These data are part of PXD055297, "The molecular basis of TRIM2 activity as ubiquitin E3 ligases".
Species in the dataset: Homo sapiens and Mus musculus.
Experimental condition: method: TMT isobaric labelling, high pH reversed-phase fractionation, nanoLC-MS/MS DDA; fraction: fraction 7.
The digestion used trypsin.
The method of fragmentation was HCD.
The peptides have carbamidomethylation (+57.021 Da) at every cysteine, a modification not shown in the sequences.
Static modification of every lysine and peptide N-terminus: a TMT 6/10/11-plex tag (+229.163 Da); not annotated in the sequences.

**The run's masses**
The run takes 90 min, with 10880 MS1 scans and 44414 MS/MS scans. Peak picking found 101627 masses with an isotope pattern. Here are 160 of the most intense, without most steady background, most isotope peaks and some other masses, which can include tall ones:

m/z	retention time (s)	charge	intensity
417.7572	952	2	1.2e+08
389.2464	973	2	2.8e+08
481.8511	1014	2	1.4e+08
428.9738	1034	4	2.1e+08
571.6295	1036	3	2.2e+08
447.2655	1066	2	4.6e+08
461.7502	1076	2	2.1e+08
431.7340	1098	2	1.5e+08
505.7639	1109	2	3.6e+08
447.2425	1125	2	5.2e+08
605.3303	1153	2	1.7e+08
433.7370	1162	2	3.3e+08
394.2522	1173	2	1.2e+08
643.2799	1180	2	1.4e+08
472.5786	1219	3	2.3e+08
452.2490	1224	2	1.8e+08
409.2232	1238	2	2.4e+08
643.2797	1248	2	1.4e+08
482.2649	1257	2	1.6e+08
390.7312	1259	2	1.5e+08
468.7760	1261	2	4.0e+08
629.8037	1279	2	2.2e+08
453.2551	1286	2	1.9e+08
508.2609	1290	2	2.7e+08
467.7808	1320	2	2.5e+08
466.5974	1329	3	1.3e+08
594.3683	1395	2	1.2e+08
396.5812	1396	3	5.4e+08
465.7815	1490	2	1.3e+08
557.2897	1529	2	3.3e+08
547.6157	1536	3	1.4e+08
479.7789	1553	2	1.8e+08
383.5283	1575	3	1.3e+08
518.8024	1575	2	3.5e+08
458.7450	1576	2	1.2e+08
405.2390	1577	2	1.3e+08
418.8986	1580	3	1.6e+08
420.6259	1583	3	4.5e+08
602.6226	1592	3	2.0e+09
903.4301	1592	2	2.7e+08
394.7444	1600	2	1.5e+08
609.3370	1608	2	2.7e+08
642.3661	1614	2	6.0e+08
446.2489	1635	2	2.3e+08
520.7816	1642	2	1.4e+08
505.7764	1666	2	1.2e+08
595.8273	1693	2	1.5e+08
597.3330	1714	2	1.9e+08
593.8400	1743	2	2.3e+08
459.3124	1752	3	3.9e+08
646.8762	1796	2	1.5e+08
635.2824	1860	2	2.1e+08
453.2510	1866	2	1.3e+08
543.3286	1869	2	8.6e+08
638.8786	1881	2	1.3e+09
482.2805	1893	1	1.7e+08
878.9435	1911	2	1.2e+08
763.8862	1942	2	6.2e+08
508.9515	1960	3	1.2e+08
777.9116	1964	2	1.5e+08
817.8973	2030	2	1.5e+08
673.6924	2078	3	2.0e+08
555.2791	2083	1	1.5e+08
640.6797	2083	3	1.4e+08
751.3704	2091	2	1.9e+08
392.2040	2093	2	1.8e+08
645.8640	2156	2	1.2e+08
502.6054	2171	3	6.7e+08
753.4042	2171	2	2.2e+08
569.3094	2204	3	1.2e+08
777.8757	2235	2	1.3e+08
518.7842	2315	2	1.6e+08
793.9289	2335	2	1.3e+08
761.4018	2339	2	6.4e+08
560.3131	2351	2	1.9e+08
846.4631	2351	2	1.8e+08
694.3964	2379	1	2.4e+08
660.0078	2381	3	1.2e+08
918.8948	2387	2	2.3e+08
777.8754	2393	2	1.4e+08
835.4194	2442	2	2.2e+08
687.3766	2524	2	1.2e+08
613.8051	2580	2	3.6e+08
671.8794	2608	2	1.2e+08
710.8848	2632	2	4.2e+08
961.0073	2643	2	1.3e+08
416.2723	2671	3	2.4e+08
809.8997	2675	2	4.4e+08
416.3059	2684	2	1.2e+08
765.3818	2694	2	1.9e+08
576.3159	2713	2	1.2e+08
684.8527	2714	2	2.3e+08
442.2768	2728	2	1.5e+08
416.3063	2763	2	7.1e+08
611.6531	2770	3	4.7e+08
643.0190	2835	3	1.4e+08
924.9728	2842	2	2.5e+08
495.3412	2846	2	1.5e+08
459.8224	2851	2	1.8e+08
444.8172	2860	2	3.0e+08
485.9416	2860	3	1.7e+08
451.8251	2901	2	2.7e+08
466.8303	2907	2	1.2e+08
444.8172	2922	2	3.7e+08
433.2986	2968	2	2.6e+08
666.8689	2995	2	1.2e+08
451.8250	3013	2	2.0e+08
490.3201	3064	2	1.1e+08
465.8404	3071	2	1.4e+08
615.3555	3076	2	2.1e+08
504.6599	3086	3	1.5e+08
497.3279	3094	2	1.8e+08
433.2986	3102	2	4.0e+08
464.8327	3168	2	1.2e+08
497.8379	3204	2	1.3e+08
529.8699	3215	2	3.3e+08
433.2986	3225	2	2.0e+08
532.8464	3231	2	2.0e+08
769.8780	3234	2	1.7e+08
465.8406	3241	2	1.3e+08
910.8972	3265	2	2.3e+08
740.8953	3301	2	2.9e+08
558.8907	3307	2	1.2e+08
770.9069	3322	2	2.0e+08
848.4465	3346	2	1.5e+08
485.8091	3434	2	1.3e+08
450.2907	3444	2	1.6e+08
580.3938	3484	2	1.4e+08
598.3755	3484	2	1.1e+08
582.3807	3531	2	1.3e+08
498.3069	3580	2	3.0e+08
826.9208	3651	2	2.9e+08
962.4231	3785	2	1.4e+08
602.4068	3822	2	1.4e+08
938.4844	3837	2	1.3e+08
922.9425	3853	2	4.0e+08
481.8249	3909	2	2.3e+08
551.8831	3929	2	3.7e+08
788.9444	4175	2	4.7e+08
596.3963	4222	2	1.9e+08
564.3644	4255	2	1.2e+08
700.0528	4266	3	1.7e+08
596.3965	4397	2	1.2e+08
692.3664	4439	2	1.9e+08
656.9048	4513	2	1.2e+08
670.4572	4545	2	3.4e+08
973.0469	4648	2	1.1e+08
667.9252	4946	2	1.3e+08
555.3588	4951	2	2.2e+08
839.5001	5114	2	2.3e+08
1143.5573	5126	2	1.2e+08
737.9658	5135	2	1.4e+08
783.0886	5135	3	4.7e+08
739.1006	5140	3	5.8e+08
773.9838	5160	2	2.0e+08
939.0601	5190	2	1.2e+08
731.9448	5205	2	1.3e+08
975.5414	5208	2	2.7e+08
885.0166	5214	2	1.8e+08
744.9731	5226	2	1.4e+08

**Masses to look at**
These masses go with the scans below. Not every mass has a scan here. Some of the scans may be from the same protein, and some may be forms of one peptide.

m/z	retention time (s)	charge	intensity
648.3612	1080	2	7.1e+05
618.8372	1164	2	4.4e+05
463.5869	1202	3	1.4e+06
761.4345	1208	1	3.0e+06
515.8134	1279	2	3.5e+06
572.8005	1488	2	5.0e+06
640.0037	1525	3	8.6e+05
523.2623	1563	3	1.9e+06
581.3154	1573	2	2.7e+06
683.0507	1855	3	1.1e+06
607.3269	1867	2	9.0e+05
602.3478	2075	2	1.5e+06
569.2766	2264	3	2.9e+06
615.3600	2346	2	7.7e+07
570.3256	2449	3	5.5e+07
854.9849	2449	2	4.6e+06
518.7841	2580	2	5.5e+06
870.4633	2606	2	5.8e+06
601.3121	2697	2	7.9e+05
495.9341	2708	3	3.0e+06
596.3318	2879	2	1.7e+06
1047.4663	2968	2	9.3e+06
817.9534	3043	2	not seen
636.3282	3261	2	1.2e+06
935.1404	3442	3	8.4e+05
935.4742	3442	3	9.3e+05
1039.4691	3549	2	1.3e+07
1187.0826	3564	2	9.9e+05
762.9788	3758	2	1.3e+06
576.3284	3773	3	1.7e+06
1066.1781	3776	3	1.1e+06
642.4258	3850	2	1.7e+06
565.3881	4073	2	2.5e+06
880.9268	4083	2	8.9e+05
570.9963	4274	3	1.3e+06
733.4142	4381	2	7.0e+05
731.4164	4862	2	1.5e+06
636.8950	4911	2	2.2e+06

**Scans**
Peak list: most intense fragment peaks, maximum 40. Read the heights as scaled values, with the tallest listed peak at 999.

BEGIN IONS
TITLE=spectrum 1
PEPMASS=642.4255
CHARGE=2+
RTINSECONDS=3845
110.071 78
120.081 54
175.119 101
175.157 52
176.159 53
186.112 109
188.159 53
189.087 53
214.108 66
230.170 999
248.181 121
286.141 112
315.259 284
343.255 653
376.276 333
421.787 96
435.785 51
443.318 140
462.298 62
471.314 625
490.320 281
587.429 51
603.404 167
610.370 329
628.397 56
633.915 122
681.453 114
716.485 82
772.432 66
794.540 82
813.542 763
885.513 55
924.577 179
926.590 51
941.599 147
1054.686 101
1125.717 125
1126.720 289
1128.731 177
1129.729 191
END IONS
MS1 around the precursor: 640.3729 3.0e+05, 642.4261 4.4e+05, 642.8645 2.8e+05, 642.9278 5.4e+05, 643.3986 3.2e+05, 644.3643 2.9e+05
Fragment assignments:
376.276  y1 +K
490.320  y2 +N
603.404  y3 +L
716.485  y4 +L
813.542  y5 +P
941.599  y6 +Q
343.255  b1 +L
471.314  b2 +Q
681.453  b4 +PL
794.540  b5 +L
924.577  y6-NH3
315.259  a1
443.318  a2
633.915  precursor-NH3^2
230.170  cleaved tag
Sequence: LQPLLNK
Estimated probability: 0.99
Not ruled out: none

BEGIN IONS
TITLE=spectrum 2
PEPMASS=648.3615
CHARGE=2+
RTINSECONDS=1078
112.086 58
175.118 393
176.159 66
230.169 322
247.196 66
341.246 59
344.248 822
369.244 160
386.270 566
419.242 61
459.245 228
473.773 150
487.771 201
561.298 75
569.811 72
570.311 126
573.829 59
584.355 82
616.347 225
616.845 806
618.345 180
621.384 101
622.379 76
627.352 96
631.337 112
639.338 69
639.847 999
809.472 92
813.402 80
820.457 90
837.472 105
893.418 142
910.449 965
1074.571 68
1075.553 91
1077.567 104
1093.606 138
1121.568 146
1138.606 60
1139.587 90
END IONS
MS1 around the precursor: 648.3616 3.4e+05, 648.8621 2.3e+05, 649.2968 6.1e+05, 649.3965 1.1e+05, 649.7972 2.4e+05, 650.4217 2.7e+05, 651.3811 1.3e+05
Fragment assignments:
175.118  y1 +R
459.245  y3 +HF
813.402  y6 +PQE
910.449  y7 +P
386.270  b1 +R
837.472  b5
419.242  b5^2
487.771  b6^2 +H
561.298  b7^2 +F
893.418  y7-NH3
820.457  b5-NH3
639.847  precursor-NH3^2
112.086  imm R-NH3
230.169  cleaved tag
Sequence: RPPQEHFR
Estimated probability: 0.65
Not ruled out: none

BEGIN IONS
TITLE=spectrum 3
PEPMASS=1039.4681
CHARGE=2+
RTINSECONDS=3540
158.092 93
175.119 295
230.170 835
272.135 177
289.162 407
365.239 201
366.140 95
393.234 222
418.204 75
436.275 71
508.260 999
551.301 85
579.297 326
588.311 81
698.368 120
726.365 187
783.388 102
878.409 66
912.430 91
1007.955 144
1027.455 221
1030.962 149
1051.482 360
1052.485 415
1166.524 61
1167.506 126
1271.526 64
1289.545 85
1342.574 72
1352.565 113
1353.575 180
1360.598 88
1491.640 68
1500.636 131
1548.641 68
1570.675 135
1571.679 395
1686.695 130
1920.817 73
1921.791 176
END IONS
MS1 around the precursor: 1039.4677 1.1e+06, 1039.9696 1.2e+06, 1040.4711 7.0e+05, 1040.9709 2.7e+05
Fragment assignments:
175.119  y1 +R
289.162  y2 +N
418.204  y3 +E
588.311  y5 +GI
1051.482  y10
1352.565  y13 +GED
1570.675  y15 +AF
393.234  b1 +Y
508.260  b2 +D
579.297  b3 +A
726.365  b4 +F
783.388  b5 +G
912.430  b6 +E
1027.455  b7 +D
158.092  y1-NH3
272.135  y2-NH3
365.239  a1
551.301  a3
698.368  a4
1030.962  precursor-NH3^2
230.170  cleaved tag
1052.485  y10 13C
1353.575  y13 13C
Sequence: YDAFGEDSSSAMGIENR
Estimated probability: 0.99
Not ruled out: none

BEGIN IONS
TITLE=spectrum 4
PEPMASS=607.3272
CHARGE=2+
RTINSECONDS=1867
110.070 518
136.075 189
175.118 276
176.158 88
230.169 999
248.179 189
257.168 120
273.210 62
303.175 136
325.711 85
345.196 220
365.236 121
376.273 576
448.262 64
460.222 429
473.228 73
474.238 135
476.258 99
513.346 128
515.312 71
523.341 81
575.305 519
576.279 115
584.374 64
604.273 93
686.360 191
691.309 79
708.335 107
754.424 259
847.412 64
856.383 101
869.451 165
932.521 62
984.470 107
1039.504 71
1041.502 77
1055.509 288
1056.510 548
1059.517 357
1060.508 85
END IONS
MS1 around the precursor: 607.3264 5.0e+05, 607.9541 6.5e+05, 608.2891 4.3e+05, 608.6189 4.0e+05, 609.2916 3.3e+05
Fragment assignments:
376.273  y1 +K
523.341  y2 +F
754.424  y5 +GSS
869.451  y6 +D
345.196  b1 +D
460.222  b2 +D
604.273  b4 +GS
691.309  b5 +S
576.279  a4
230.169  cleaved tag
Sequence: DDGSSFK
Estimated probability: 0.98
Not ruled out: none

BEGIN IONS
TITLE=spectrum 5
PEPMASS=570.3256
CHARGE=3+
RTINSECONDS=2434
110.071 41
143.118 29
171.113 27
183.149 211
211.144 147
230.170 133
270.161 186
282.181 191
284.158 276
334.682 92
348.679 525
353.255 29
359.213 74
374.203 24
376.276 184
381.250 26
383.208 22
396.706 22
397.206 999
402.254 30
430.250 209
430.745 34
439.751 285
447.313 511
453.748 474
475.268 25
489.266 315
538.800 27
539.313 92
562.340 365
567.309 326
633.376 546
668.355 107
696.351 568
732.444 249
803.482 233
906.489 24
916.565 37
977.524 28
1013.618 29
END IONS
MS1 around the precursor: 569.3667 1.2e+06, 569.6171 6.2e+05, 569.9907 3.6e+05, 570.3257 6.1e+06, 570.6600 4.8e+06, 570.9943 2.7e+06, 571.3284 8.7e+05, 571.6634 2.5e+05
Fragment assignments:
376.276  y1 +K
447.313  y2 +A
562.340  y3 +D
633.376  y4 +A
732.444  y5 +V
803.482  y6 +A
916.565  y7 +L
1013.618  y8 +P
359.213  b1 +E
430.250  b2 +A
567.309  b3 +H
284.158  b3^2
696.351  b4 +E
348.679  b4^2
397.206  b5^2 +P
906.489  b6 +L
453.748  b6^2
977.524  b7 +A
489.266  b7^2
538.800  b8^2 +V
402.254  a2
539.313  a3
668.355  a4
143.118  AV-CO internal
171.113  AV internal
183.149  PL-CO internal
211.144  PL internal
282.181  PLA internal
381.250  PLAV internal
110.071  imm H
230.170  cleaved tag
Sequence: EAHEPLAVADAK
Estimated probability: 0.99
Not ruled out: none

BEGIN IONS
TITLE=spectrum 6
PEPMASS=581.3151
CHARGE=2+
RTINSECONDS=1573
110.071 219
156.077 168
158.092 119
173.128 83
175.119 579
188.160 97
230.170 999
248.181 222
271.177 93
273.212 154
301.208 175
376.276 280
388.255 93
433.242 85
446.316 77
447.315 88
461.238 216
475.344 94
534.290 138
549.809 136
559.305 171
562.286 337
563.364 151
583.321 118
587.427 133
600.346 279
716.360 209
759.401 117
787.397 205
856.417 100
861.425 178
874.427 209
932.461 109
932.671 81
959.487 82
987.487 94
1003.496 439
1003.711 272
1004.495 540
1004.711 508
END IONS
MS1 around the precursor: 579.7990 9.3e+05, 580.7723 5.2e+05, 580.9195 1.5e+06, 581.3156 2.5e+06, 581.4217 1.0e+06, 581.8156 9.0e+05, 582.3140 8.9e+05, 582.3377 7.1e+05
Fragment assignments:
175.119  y1 +R
600.346  y6
861.425  y8 +CT
301.208  b1 +A
461.238  b2 +C
562.286  b3 +T
716.360  b5 +PG
787.397  b6 +A
874.427  b7 +S
158.092  y1-NH3
271.177  y2-NH3
583.321  y6-NH3
856.417  b7-H2O
273.212  a1
433.242  a2
534.290  a3
759.401  a6
230.170  cleaved tag
Sequence: ACTPGASLR
Estimated probability: 0.99
Not ruled out: none

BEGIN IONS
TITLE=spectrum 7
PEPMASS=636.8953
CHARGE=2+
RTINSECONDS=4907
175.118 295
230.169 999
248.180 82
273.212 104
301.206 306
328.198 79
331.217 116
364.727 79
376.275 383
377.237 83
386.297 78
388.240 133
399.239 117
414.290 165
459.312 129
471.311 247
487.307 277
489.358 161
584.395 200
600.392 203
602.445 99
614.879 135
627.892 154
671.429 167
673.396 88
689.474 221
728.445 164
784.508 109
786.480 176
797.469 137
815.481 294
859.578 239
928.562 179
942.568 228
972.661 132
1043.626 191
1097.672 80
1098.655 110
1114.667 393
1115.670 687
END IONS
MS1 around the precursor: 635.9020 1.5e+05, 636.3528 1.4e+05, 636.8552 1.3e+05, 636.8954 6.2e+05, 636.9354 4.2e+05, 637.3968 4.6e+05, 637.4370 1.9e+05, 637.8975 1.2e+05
Fragment assignments:
175.118  y1 +R
673.396  y6
786.480  y7 +L
942.568  y9 +GV
331.217  b1 +T
388.240  b2 +G
487.307  b3 +V
600.392  b4 +L
728.445  b5 +Q
815.481  b6 +S
928.562  b7 +L
328.198  y3-NH3
797.469  b6-H2O
459.312  a3
627.892  precursor-H2O^2
230.169  cleaved tag
Sequence: TGVLQSLLGR
Estimated probability: 0.99
Not ruled out: none

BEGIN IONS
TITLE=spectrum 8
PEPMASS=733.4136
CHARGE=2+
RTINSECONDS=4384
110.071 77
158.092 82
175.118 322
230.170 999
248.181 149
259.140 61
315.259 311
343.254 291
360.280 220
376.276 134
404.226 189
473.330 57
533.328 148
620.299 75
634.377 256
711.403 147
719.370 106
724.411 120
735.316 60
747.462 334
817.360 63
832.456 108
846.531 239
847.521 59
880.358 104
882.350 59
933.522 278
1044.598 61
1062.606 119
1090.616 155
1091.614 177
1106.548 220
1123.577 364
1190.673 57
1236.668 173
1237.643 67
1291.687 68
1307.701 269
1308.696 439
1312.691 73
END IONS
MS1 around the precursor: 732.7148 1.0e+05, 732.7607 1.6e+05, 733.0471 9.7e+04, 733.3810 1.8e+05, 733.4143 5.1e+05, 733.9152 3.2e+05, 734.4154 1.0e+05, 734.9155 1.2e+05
Fragment assignments:
175.118  y1 +R
404.226  y3 +QT
620.299  y5 +SE
719.370  y6 +V
832.456  y7 +L
1123.577  y9 +W[Trp->Kynurenin]T
343.254  b1 +L
533.328  b2 +W[Trp->Kynurenin]
634.377  b3 +T
747.462  b4 +L
846.531  b5 +V
1062.606  b7 +SE
1190.673  b8 +Q
158.092  y1-NH3
259.140  y2-NH3
1106.548  y9-NH3
1044.598  b7-H2O
315.259  a1
724.411  precursor-H2O^2
230.170  cleaved tag
Sequence: LW[Trp->Kynurenin]TLVSEQTR
Estimated probability: 0.90
Not ruled out: none

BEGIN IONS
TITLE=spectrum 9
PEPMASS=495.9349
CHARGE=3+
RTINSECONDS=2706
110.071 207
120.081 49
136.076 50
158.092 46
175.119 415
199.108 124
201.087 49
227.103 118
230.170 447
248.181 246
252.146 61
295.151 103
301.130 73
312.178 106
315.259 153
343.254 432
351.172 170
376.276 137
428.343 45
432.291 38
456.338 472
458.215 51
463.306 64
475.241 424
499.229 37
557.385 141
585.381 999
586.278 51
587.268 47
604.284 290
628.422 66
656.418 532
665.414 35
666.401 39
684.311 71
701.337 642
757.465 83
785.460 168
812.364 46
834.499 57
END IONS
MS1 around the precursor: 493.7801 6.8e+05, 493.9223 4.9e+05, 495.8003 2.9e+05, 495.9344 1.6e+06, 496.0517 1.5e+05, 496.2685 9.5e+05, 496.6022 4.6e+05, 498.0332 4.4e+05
Fragment assignments:
175.119  y1 +R
312.178  y2 +H
475.241  y3 +Y
604.284  y4 +E
701.337  y5 +P
351.172  y5^2
343.254  b1 +L
456.338  b2 +L
585.381  b3 +E
656.418  b4 +A
785.460  b5 +E
158.092  y1-NH3
295.151  y2-NH3
458.215  y3-NH3
586.278  y4-H2O
684.311  y5-NH3
812.364  y6-H2O
315.259  a1
428.343  a2
557.385  a3
628.422  a4
757.465  a5
199.108  EP-CO internal
201.087  EA internal
227.103  EP internal
301.130  YH internal
110.071  imm H
136.076  imm Y
230.170  cleaved tag
Sequence: LLEAEPEYHR
Estimated probability: 0.99
Not ruled out: none

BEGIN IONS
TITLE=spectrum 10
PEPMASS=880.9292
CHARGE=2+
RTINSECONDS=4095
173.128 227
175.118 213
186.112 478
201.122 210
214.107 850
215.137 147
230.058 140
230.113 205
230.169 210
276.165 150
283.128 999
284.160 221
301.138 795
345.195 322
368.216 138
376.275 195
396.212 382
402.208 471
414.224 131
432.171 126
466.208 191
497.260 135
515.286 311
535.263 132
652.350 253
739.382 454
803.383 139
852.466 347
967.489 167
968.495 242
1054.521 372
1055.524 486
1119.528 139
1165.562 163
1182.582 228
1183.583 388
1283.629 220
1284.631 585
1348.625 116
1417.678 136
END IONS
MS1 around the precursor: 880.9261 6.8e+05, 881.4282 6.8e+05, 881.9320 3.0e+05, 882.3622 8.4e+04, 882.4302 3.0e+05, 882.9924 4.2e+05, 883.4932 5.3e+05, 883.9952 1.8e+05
Fragment assignments: nothing assigned
Sequence: not identified

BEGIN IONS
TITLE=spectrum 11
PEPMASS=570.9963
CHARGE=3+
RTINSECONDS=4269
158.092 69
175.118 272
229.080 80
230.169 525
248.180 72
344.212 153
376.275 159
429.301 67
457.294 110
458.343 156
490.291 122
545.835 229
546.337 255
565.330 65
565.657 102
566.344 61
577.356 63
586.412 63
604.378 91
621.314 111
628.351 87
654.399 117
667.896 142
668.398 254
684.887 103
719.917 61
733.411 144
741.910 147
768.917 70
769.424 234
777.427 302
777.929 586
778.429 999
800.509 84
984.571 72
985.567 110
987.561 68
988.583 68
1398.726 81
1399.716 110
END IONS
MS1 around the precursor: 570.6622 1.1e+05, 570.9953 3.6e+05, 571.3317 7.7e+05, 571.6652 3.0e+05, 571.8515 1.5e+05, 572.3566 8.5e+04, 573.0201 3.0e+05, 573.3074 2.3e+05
Fragment assignments:
175.118  y1 +R
621.314  y5
344.212  b1 +N
457.294  b2 +I
733.411  b4 +FE
545.835  b5^2 +K
667.896  b7^2 +PF
158.092  y1-NH3
429.301  a2
230.169  cleaved tag
546.337  b5^2 13C
Sequence: NIFEKPFMAR
Estimated probability: 0.99
Not ruled out: none

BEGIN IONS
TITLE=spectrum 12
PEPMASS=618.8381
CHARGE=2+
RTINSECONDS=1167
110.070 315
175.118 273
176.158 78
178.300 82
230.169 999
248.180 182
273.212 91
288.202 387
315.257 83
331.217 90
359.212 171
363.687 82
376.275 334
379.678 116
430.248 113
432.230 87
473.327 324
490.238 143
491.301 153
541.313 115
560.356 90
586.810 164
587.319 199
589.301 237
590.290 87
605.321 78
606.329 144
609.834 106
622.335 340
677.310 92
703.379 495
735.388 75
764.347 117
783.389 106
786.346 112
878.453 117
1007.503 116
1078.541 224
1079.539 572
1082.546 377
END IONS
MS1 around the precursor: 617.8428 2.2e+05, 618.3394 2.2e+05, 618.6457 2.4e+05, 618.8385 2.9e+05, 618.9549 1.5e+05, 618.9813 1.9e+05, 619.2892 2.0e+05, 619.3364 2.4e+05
Fragment assignments:
376.275  y1 +K
473.327  y2 +P
560.356  y3 +S
878.453  y6 +ACS
359.212  b1 +E
430.248  b2 +A
677.310  b4 +CS
764.347  b5 +S
331.217  a1
609.834  precursor-H2O^2
230.169  cleaved tag
Sequence: EACSSPK
Estimated probability: 0.99
Not ruled out: none

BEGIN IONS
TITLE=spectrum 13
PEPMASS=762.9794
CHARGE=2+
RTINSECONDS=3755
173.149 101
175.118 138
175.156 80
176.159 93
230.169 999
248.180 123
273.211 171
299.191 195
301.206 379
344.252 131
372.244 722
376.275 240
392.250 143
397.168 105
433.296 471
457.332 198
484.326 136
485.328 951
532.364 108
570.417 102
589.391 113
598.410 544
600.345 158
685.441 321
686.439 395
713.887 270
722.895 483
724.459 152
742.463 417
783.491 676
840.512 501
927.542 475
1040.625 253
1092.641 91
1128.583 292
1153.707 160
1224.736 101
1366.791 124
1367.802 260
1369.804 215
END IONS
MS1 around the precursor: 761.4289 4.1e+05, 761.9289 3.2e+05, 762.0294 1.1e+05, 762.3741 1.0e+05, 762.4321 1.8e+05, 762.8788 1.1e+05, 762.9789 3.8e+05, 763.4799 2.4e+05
Fragment assignments:
376.275  y1 +K
433.296  y2 +G
532.364  y3 +V
589.391  y4 +G
686.439  y5 +P
783.491  y6 +P
392.250  y6^2
840.512  y7 +G
927.542  y8 +S
1040.625  y9 +L
1153.707  y10 +L
1224.736  y11 +A
301.206  b1 +A
372.244  b2 +A
485.328  b3 +L
598.410  b4 +L
685.441  b5 +S
742.463  b6 +G
724.459  b6-H2O
273.211  a1
344.252  a2
457.332  a3
570.417  a4
230.169  cleaved tag
Sequence: AALLSGPPGVGK
Estimated probability: 0.99
Not ruled out: none

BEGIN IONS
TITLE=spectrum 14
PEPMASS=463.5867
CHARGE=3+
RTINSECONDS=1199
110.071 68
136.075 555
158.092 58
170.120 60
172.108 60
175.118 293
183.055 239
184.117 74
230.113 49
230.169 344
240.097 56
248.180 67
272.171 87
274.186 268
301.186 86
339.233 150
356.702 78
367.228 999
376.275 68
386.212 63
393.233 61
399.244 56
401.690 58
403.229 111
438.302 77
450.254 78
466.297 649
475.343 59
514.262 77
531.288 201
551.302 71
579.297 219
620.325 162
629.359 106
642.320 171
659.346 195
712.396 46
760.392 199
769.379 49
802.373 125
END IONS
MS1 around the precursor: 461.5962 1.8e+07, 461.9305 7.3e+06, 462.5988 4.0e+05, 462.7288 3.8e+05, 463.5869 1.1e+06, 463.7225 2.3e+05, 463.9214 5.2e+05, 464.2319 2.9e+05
Fragment assignments:
175.118  y1 +R
274.186  y2 +V
403.229  y3 +E
531.288  y4 +Q
659.346  y5 +Q
760.392  y6 +T
367.228  b1 +H
184.117  b1^2
466.297  b2 +V
629.359  b3 +Y
158.092  y1-NH3
514.262  y4-NH3
642.320  y5-NH3
712.396  b4-H2O
356.702  b4-H2O^2
339.233  a1
438.302  a2
230.113  TQ internal
110.071  imm H
136.075  imm Y
230.169  cleaved tag
Sequence: HVYTQQEVR
Estimated probability: 0.99
Not ruled out: none

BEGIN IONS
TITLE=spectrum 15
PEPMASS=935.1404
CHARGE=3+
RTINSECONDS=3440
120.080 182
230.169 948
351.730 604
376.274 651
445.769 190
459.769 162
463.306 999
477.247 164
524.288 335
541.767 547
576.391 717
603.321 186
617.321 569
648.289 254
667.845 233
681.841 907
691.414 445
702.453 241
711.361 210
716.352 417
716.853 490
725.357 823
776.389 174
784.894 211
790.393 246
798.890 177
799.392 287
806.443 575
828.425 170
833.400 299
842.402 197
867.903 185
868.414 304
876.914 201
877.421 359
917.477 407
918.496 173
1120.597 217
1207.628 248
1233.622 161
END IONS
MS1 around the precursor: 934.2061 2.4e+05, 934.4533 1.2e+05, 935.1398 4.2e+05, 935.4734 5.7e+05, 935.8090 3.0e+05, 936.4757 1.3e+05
Fragment assignments:
376.274  y1 +K
463.306  y2 +S
576.391  y3 +L
691.414  y4 +D
806.443  y5 +D
1120.597  y8 +SVQ
1207.628  y9 +S
702.453  b2 +KD
351.730  b2^2
459.769  b4^2 +SE
524.288  b5^2 +E
1233.622  b7 +GE
617.321  b7^2
681.841  b8^2 +E
725.357  b9^2 +S
798.890  b10^2 +F
842.402  b11^2 +S
917.477  y6-NH3
716.352  b9-H2O^2
833.400  b11-H2O^2
876.914  b12-H2O^2
120.080  imm F
230.169  cleaved tag
716.853  b9-H2O^2 13C
799.392  b10^2 13C
877.421  b12-H2O^2 13C
Sequence: KDSEEGEESFSSVQDDLSK
Estimated probability: 0.99
Not ruled out: none

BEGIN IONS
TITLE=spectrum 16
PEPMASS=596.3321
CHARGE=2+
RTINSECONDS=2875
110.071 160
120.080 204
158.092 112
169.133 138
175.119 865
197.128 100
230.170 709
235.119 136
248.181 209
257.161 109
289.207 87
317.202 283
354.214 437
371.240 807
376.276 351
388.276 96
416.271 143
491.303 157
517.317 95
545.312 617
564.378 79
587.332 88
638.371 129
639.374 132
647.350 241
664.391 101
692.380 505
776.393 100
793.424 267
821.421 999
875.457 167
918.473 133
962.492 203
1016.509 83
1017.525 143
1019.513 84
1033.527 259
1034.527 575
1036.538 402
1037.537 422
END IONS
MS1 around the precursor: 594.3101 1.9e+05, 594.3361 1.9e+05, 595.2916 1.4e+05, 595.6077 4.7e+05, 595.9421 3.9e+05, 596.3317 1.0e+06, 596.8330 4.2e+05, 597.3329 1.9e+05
Fragment assignments:
175.119  y1 +R
371.240  y3 +PV
647.350  y5 +FE
776.393  y6 +E
875.457  y7 +V
317.202  b1 +S
416.271  b2 +V
545.312  b3 +E
692.380  b4 +F
821.421  b5 +E
918.473  b6 +P
158.092  y1-NH3
257.161  y2-NH3
354.214  y3-NH3
289.207  a1
388.276  a2
517.317  a3
793.424  a5
587.332  precursor-H2O^2
169.133  PV-CO internal
197.128  PV internal
120.080  imm F
230.170  cleaved tag
Sequence: SVEFEPVR
Estimated probability: 0.99
Not ruled out: none

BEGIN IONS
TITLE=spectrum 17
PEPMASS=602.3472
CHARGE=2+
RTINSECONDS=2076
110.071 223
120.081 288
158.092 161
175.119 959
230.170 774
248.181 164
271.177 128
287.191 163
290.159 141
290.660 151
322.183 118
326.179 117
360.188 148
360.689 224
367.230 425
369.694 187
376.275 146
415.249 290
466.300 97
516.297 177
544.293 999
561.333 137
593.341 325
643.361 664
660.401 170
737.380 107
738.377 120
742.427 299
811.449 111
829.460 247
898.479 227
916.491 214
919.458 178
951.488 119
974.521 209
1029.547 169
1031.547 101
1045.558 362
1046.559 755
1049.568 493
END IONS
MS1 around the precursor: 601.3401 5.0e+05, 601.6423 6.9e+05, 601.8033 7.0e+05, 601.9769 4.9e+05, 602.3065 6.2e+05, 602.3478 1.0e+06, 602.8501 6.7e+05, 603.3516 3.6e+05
Fragment assignments:
175.119  y1 +R
561.333  y5
660.401  y6 +V
287.191  b1 +G
415.249  b2 +Q
544.293  b3 +E
643.361  b4 +V
742.427  b5 +V
829.460  b6 +S
916.491  b7 +S
158.092  y1-NH3
271.177  y2-NH3
811.449  b6-H2O
898.479  b7-H2O
516.297  a3
593.341  precursor-H2O^2
230.170  cleaved tag
Sequence: GQEVVSSIR
Estimated probability: 0.99
Not ruled out: none

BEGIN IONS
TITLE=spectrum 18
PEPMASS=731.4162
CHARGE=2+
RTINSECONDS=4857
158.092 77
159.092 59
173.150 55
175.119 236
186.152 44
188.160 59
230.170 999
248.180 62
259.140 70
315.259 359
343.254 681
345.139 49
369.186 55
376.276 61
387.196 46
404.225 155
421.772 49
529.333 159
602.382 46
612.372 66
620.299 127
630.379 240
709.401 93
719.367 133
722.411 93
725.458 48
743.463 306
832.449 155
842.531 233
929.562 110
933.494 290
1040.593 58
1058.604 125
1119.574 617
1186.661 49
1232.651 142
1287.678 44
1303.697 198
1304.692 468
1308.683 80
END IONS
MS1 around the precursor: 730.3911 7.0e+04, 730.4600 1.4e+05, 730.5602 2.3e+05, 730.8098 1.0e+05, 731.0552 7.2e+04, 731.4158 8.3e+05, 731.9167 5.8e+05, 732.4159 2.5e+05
Against scan 8, the neutral mass is about 3.99 Da lighter. Recurring here: scan 8's b1, y1, y3, y5, y6 and y7. Moved by the same mass: scan 8's b2 to 529.333, b3 to 630.379, b4 to 743.463, b5 to 842.531, b7 to 1058.604.
Fragment assignments:
175.119  y1 +R
404.225  y3 +QT
620.299  y5 +SE
719.367  y6 +V
832.449  y7 +L
933.494  y8 +T
1119.574  y9 +W
343.254  b1 +L
529.333  b2 +W
630.379  b3 +T
743.463  b4 +L
842.531  b5 +V
929.562  b6 +S
1058.604  b7 +E
1186.661  b8 +Q
158.092  y1-NH3
259.140  y2-NH3
387.196  y3-NH3
612.372  b3-H2O
725.458  b4-H2O
1040.593  b7-H2O
315.259  a1
602.382  a3
722.411  precursor-H2O^2
345.139  SEQ internal
159.092  imm W
230.170  cleaved tag
Sequence: LWTLVSEQTR
Estimated probability: 0.99
Not ruled out: none

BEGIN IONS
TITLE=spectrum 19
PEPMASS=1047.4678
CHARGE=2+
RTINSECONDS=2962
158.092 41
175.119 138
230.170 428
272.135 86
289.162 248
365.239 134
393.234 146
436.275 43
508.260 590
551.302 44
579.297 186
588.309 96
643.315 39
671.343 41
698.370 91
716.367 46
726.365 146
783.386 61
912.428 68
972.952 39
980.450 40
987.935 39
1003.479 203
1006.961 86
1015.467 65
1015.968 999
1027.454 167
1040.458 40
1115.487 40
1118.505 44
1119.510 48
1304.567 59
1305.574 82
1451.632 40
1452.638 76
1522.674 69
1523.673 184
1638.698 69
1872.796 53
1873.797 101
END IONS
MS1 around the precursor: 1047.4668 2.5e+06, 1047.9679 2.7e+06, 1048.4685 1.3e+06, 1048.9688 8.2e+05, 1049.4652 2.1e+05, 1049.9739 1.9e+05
Compared with scan 3, the neutral mass is about 16.00 Da heavier. Shared peaks include scan 3's b3, b4, b5, b6, b7, y1, y2 and y5.
Fragment assignments:
175.119  y1 +R
289.162  y2 +N
588.309  y5 +GIE
980.450  y9
393.234  b1 +Y
508.260  b2 +D
579.297  b3 +A
726.365  b4 +F
783.386  b5 +G
912.428  b6 +E
1027.454  b7 +D
158.092  y1-NH3
272.135  y2-NH3
671.343  y6-CH4SO
1003.479  y10-CH4SO
1118.505  y11-CH4SO
1304.567  y13-CH4SO
1451.632  y14-CH4SO
1522.674  y15-CH4SO
365.239  a1
551.302  a3
698.370  a4
1015.467  precursor-CH4SO^2
230.170  cleaved tag
1119.510  y11-CH4SO 13C
1305.574  y13-CH4SO 13C
Sequence: YDAFGEDSSSAM[Oxidation]GIENR
Estimated probability: 0.99
Not ruled out: none

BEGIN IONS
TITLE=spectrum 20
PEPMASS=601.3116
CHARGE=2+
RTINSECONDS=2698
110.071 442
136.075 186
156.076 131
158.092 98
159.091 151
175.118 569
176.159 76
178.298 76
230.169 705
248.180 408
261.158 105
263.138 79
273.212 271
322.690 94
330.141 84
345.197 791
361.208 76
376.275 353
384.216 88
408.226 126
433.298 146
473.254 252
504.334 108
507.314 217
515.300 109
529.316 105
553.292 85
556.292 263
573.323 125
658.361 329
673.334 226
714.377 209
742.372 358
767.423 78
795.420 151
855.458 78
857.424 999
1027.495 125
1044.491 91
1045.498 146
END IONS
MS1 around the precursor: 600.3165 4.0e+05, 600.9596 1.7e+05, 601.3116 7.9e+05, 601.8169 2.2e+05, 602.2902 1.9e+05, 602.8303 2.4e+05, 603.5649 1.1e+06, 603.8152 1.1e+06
Fragment assignments:
175.118  y1 +R
857.424  y7
345.197  b1 +D
556.292  b3 +PN
742.372  b4 +W
855.458  b5 +I
1027.495  b7 +GD
158.092  y1-NH3
330.141  y3-NH3
714.377  a4
159.091  imm W
230.169  cleaved tag
Sequence: DPNWIGDR
Estimated probability: 0.95
Not ruled out: none

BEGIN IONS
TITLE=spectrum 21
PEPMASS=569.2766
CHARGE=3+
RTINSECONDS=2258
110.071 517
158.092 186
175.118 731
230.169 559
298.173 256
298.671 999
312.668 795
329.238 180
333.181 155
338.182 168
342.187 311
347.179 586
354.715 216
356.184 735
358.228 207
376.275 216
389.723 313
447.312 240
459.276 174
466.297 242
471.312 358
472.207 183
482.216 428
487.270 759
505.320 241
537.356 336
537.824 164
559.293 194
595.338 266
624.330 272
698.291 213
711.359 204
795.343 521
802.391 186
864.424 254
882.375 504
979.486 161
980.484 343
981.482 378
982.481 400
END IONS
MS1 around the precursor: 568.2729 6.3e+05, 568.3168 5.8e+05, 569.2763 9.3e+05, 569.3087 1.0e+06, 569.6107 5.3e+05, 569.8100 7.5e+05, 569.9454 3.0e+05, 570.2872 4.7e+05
Fragment assignments:
175.118  y1 +R
482.216  y3 +FC
698.291  y5 +TD
795.343  y6 +P
882.375  y7 +S
358.228  b1 +Q
487.270  b2 +E
624.330  b3 +H
312.668  b3^2
711.359  b4 +S
356.184  b4^2
158.092  y1-NH3
347.179  b4-H2O^2
459.276  a2
298.173  ISP internal
338.182  HSI internal
110.071  imm H
230.169  cleaved tag
Sequence: QEHSISPTDFCR
Estimated probability: 0.99
Not ruled out: none

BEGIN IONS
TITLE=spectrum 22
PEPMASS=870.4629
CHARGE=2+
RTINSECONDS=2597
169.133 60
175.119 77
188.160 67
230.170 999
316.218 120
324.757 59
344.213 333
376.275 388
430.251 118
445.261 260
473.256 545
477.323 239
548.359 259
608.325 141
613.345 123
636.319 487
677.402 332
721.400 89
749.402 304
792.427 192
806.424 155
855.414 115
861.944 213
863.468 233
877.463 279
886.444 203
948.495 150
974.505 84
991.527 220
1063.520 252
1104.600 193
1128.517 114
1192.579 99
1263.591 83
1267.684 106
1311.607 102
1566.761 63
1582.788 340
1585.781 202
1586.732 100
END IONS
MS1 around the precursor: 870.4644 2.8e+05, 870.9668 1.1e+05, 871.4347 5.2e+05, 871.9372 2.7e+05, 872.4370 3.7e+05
Fragment assignments:
376.275  y1 +K
477.323  y2 +T
548.359  y3 +A
677.402  y4 +E
792.427  y5 +D
863.468  y6 +A
991.527  y7 +Q
1104.600  y8 +L
1267.684  y9 +Y
344.213  b1 +N
473.256  b2 +E
636.319  b3 +Y
749.402  b4 +L
877.463  b5 +Q
948.495  b6 +A
1063.520  b7 +D
1192.579  b8 +E
1263.591  b9 +A
974.505  y7-NH3
316.218  a1
445.261  a2
608.325  a3
861.944  precursor-NH3^2
230.170  cleaved tag
Sequence: NEYLQADEATK
Estimated probability: 0.99
Not ruled out: none

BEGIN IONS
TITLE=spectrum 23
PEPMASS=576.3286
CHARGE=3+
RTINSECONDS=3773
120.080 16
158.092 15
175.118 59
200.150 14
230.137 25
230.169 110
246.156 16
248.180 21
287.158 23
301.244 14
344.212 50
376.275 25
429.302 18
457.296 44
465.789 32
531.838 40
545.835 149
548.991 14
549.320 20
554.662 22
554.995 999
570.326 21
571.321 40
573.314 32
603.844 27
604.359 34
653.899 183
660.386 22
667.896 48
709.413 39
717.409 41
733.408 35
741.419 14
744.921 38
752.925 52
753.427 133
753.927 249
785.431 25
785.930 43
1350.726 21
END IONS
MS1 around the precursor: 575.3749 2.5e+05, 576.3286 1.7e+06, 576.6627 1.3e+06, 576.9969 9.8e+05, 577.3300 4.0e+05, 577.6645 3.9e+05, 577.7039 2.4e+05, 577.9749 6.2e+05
Relative to scan 11, the neutral mass is about 16.00 Da heavier. The peaks in common include that scan's b1, b2, b4, b5^2, b7^2 and y1.
Fragment assignments:
175.118  y1 +R
246.156  y2 +A
344.212  b1 +N
457.296  b2 +I
604.359  b3 +F
733.408  b4 +E
545.835  b5^2 +K
667.896  b7^2 +PF
741.419  b8^2 +M[Oxidation]
158.092  y1-NH3
573.314  y5-CH4SO
429.302  a2
554.995  precursor-CH4SO^3
570.326  precursor-H2O^3
120.080  imm F
230.169  cleaved tag
Sequence: NIFEKPFM[Oxidation]AR
Estimated probability: 0.99
Not ruled out: none

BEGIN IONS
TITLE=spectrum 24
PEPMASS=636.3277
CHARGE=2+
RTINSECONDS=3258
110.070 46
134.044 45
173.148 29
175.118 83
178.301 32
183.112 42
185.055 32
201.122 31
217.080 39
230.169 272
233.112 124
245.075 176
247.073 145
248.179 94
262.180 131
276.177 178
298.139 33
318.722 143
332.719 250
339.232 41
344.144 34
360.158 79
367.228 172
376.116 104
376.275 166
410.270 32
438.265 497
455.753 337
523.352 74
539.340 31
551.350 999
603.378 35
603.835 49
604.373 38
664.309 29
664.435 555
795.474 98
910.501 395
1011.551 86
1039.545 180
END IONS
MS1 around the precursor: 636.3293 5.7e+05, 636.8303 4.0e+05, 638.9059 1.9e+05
Fragment assignments:
134.044  y1 +D
233.112  y2 +V
367.228  b1 +H
438.265  b2 +A
551.350  b3 +L
664.435  b4 +I
332.719  b4^2
795.474  b5 +M
910.501  b6 +D
455.753  b6^2
1039.545  b7 +E
344.144  y3-H2O
339.232  a1
410.270  a2
523.352  a3
1011.551  a7
217.080  DE-CO internal
245.075  DE internal
247.073  MD internal
360.158  IMD internal
376.116  MDE internal
110.070  imm H
230.169  cleaved tag
Sequence: HALIMDEVD
Estimated probability: 0.99
Not ruled out: none

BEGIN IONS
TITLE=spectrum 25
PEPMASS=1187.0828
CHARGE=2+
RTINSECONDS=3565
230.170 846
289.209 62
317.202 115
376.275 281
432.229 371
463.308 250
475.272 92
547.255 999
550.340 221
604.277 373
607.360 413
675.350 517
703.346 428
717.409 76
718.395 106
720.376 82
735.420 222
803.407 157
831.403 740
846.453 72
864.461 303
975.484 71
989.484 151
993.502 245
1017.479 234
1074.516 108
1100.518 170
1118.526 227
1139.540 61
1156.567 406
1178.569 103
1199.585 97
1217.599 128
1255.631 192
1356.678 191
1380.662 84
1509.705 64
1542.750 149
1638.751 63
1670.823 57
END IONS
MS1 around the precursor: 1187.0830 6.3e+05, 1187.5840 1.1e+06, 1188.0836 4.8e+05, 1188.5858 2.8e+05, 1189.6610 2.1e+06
Fragment assignments:
376.275  y1 +K
463.308  y2 +S
550.340  y3 +S
607.360  y4 +G
735.420  y5 +Q
864.461  y6 +E
993.502  y7 +E
1156.567  y8 +Y
1255.631  y9 +V
1356.678  y10 +T
1542.750  y11 +W
1670.823  y12 +Q
317.202  b1 +S
432.229  b2 +D
547.255  b3 +D
604.277  b4 +G
703.346  b5 +V
831.403  b6 +Q
1017.479  b7 +W
1118.526  b8 +T
1217.599  b9 +V
1380.662  b10 +Y
1509.705  b11 +E
1638.751  b12 +E
717.409  y5-H2O
718.395  y5-NH3
846.453  y6-H2O
1139.540  y8-NH3
1100.518  b8-H2O
1199.585  b9-H2O
289.209  a1
675.350  a5
803.407  a6
989.484  a7
1178.569  precursor-NH3^2
230.170  cleaved tag
Sequence: SDDGVQWTVYEEQGSSK
Estimated probability: 0.99
Not ruled out: none

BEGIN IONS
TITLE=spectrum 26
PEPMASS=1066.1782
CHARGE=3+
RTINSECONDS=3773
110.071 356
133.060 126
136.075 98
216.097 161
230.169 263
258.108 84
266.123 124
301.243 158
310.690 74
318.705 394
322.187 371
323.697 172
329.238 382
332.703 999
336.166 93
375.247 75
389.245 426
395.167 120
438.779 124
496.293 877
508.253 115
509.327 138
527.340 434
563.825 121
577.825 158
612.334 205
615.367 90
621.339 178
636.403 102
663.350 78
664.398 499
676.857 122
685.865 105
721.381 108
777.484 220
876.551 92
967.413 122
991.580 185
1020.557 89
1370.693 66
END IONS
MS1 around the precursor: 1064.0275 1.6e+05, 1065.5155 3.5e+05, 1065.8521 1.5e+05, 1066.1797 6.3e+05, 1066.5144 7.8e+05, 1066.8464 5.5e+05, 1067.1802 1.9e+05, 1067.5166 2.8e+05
Fragment assignments:
133.060  y1 +N
329.238  b1 +V
527.340  b3 +PT
664.398  b4 +H
332.703  b4^2
777.484  b5 +I
389.245  b5^2
876.551  b6 +V
438.779  b6^2
991.580  b7 +D
496.293  b7^2
577.825  b8^2 +Y
621.339  b9^2 +S
685.865  b10^2 +E
721.381  b11^2 +A
509.327  b3-H2O
323.697  b4-H2O^2
612.334  b9-H2O^2
676.857  b10-H2O^2
301.243  a1
636.403  a4
216.097  QS internal
258.108  EQ internal
266.123  HQ internal
336.166  PTH internal
395.167  HQE internal
508.253  EQLH internal
663.350  PTHIVD internal
110.071  imm H
136.075  imm Y
230.169  cleaved tag
Sequence: VPTHIVDYSEAEQSDEQLHQEISQAN
Estimated probability: 0.90
Not ruled out: none

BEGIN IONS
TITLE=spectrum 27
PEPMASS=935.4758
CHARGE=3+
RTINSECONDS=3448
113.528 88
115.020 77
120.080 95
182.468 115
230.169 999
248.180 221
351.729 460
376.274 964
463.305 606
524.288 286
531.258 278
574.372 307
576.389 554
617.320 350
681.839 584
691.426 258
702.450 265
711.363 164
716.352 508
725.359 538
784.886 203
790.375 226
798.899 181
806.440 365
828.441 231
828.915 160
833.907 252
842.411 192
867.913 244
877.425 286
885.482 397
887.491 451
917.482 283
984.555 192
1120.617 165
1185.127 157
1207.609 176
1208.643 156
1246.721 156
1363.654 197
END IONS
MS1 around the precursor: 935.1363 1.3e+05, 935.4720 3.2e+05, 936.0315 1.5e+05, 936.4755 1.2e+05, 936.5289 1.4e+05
Fragment assignments:
376.274  y1 +K
463.305  y2 +S
576.389  y3 +L
691.426  y4 +D
806.440  y5 +D
1120.617  y8 +SVQ
702.450  b2 +KD
351.729  b2^2
524.288  b5^2 +SEE
617.320  b7^2 +GE
681.839  b8^2 +E
725.359  b9^2 +S
798.899  b10^2 +F
842.411  b11^2 +S
917.482  y6-NH3
716.352  b9-H2O^2
790.375  b10-NH3^2
120.080  imm F
230.169  cleaved tag
Sequence: KDSEEGEESFSSVQDDLSK via the M+1 peak
Estimated probability: 0.99
Not ruled out: none

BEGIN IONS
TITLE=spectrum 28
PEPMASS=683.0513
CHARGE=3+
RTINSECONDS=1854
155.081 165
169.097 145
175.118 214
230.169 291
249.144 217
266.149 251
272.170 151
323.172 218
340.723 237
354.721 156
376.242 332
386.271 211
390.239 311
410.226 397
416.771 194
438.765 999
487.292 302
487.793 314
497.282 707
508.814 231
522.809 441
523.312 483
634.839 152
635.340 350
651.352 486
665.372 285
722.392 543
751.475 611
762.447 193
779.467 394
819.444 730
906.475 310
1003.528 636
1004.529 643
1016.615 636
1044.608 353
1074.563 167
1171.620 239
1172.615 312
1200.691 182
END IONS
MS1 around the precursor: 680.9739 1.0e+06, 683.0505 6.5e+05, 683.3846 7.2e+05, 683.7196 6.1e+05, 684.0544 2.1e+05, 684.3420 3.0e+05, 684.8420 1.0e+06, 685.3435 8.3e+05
Fragment assignments:
175.118  y1 +R
272.170  y2 +P
497.282  y5 +PGA
249.144  y5^2
665.372  y7 +PA
722.392  y8 +G
819.444  y9 +P
410.226  y9^2
906.475  y10 +S
1003.528  y11 +P
1074.563  y12 +A
1171.620  y13 +P
634.839  y14^2 +P
386.271  b1 +R
354.721  b5^2
779.467  b6 +A
390.239  b6^2
438.765  b7^2 +P
487.292  b8^2 +P
1044.608  b9 +A
522.809  b9^2
523.312  b3-NH3
762.447  b6-NH3
751.475  a6
1016.615  a9
155.081  PG internal
169.097  PA internal
266.149  APP internal
323.172  PGPA internal
230.169  cleaved tag
487.793  b8^2 13C
1004.529  y11 13C
1172.615  y13 13C
Sequence: RPGPAAPPAPSPGPAPGAPR
Estimated probability: 0.99
Not ruled out: none

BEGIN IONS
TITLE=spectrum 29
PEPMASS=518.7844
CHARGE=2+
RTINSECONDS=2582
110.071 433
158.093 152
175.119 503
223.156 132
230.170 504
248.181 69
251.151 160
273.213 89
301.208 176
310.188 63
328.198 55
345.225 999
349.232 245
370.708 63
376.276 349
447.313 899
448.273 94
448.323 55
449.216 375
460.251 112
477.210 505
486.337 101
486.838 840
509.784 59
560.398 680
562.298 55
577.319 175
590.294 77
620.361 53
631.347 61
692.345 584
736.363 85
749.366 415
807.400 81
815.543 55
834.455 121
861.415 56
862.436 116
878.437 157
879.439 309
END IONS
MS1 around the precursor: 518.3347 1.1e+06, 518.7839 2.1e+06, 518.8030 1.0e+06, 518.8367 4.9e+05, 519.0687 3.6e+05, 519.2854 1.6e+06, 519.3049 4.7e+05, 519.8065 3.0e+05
Fragment assignments:
175.119  y1 +R
345.225  y3 +GL
460.251  y4 +D
736.363  y6 +FE
301.208  b1 +A
448.273  b2 +F
577.319  b3 +E
692.345  b4 +D
749.366  b5 +G
158.093  y1-NH3
328.198  y3-NH3
273.213  a1
509.784  precursor-H2O^2
230.170  cleaved tag
Sequence: AFEDGLR
Estimated probability: 0.99
Not ruled out: none

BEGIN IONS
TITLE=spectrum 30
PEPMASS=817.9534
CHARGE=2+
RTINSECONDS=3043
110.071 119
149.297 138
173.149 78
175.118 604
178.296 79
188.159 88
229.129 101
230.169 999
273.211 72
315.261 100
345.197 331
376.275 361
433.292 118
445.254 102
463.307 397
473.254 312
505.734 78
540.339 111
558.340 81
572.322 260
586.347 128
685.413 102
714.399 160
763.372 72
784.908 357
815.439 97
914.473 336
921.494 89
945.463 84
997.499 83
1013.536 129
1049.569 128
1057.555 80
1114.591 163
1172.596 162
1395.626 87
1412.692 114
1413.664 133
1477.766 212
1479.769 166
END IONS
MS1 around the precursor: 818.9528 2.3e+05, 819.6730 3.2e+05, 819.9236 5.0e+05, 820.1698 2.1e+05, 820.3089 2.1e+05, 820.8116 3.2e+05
Fragment assignments:
376.275  y1 +K
463.307  y2 +S
921.494  y6
1049.569  y7 +Q
345.197  b1 +D
473.254  b2 +Q
586.347  b3 +I
714.399  b4 +Q
815.439  b5 +T
1057.555  b7 +EL
1172.596  b8 +D
445.254  a2
558.340  a3
230.169  cleaved tag
Sequence: DQIQTELDSK
Estimated probability: 0.99
Not ruled out: none

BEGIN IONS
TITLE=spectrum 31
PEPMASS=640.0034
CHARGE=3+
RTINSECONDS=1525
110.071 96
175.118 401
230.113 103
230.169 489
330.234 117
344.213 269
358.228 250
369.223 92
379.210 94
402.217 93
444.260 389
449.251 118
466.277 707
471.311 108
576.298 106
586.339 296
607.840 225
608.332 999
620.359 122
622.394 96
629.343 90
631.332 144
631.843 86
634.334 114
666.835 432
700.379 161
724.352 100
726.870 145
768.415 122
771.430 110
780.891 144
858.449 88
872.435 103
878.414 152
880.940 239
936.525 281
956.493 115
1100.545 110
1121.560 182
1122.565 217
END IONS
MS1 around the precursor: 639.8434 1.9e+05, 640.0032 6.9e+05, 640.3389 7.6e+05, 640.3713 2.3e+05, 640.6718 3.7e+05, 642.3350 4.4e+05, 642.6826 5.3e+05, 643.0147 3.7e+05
Fragment assignments:
175.118  y1 +R
369.223  y3 +PP
466.277  y4 +P
666.835  y12^2
724.352  y13^2 +D
780.891  y14^2 +I
358.228  b1 +Q
471.311  b2 +I
586.339  b3 +D
700.379  b4 +N
858.449  b6 +TG
726.870  b11^2
449.251  y4-NH3
768.415  y6-NH3
956.493  y8-NH3
1100.545  y10-NH3
330.234  a1
634.334  precursor-NH3^3
230.169  cleaved tag
Sequence: QIDNTGSSTYRPPPR
Estimated probability: 0.99
Not ruled out: none

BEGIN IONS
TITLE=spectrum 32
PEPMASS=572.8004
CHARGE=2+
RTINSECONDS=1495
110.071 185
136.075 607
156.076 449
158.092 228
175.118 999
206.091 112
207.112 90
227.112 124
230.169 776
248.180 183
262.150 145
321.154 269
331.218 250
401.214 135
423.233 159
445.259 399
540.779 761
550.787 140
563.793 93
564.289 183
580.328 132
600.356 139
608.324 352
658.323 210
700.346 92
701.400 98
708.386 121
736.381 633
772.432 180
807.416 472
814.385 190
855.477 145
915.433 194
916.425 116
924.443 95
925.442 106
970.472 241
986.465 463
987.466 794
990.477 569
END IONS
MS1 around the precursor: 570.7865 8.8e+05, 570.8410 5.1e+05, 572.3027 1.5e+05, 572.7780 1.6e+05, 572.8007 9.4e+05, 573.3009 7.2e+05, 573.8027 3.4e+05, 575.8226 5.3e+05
Fragment assignments:
175.118  y1 +R
700.346  y5
814.385  y6 +N
331.218  b1 +T
445.259  b2 +N
608.324  b3 +Y
736.381  b4 +Q
807.416  b5 +A
970.472  b6 +Y
158.092  y1-NH3
321.154  y2-NH3
580.328  a3
708.386  a4
563.793  precursor-H2O^2
564.289  precursor-NH3^2
136.075  imm Y
230.169  cleaved tag
Sequence: TNYQAYR
Estimated probability: 0.99
Not ruled out: none

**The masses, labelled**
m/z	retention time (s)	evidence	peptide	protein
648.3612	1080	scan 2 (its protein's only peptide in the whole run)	RPPQEHFR (uncertain)	Rbm12b2 (or a close relative), if the peptide is right (rests on one peptide)
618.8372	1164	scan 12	EACSSPK	Rfc1
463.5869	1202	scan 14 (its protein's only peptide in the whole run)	HVYTQQEVR	Fig4 (rests on one peptide)
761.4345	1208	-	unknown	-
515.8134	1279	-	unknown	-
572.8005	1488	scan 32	TNYQAYR	Rfc1
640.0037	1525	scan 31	QIDNTGSSTYRPPPR	Zdhhc18
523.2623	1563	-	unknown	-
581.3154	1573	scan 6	ACTPGASLR	Nf1
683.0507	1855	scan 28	RPGPAAPPAPSPGPAPGAPR	Zdhhc18
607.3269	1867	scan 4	DDGSSFK	Rfc1
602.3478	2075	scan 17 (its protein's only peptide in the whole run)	GQEVVSSIR	Dhrsx (rests on one peptide)
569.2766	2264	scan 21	QEHSISPTDFCR	Rhot1
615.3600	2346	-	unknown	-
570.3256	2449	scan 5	EAHEPLAVADAK	Nop58
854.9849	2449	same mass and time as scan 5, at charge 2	EAHEPLAVADAK	Nop58
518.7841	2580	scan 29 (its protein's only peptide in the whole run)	AFEDGLR	Adar (rests on one peptide)
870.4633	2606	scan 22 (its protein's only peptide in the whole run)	NEYLQADEATK	Rnf14 (rests on one peptide)
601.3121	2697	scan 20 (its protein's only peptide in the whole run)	DPNWIGDR	Casc3 (rests on one peptide)
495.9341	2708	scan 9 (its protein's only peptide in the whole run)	LLEAEPEYHR	Itfg2 (rests on one peptide)
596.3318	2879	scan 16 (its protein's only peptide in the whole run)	SVEFEPVR	Slc30a3 (rests on one peptide)
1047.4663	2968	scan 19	YDAFGEDSSSAM[Oxidation]GIENR	Nop58
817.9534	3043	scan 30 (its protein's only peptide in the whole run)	DQIQTELDSK	Snx7 (rests on one peptide)
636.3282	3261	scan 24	HALIMDEVD	Rfc1
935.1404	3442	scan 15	KDSEEGEESFSSVQDDLSK	Rfc1
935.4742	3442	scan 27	KDSEEGEESFSSVQDDLSK via the M+1 peak	Rfc1
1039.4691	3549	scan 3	YDAFGEDSSSAMGIENR	Nop58
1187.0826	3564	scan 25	SDDGVQWTVYEEQGSSK	Mfge8
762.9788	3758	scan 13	AALLSGPPGVGK	Rfc1
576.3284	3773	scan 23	NIFEKPFM[Oxidation]AR	Mfge8
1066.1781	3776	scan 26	VPTHIVDYSEAEQSDEQLHQEISQAN	Rhot1
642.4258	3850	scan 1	LQPLLNK	Nf1
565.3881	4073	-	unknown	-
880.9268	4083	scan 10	unknown	-
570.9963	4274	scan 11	NIFEKPFMAR	Mfge8
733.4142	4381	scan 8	LW[Trp->Kynurenin]TLVSEQTR	Rpl27a
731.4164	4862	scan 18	LWTLVSEQTR	Rpl27a
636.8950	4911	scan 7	TGVLQSLLGR	Rhot1

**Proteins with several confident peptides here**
- Scans 1 and 6: 2 peptides of Neurofibromin (Nf1, Q04690). These scans cover residues 653-661 and 2303-2309 of its 2841 residues.
- Scans 3, 5 and 19: 2 peptides of Nucleolar protein 58 (Nop58, Q6DFW4). These scans cover residues 82-93 and 372-388 of its 536 residues.
- Scans 4, 12, 13, 15, 24, 27 and 32: 6 peptides of Replication factor C subunit 1 (Rfc1, P35601). These scans cover residues 242-260, 305-311, 374-380, 623-641 and 699-707 of its 1131 residues.
- Scans 7, 21 and 26: 3 peptides of Mitochondrial Rho GTPase 1 (Rhot1, Q8BG51). These scans cover residues 64-89, 445-454 and 549-560 of its 631 residues.
- Scans 11, 23 and 25: 2 peptides of Lactadherin (Mfge8, P21956). These scans cover residues 402-418 and 432-441 of its 463 residues.
- Scans 28 and 31: 2 peptides of Palmitoyltransferase ZDHHC18 (Zdhhc18, Q5Y5T2). These scans cover residues 24-43 and 156-170 of its 380 residues.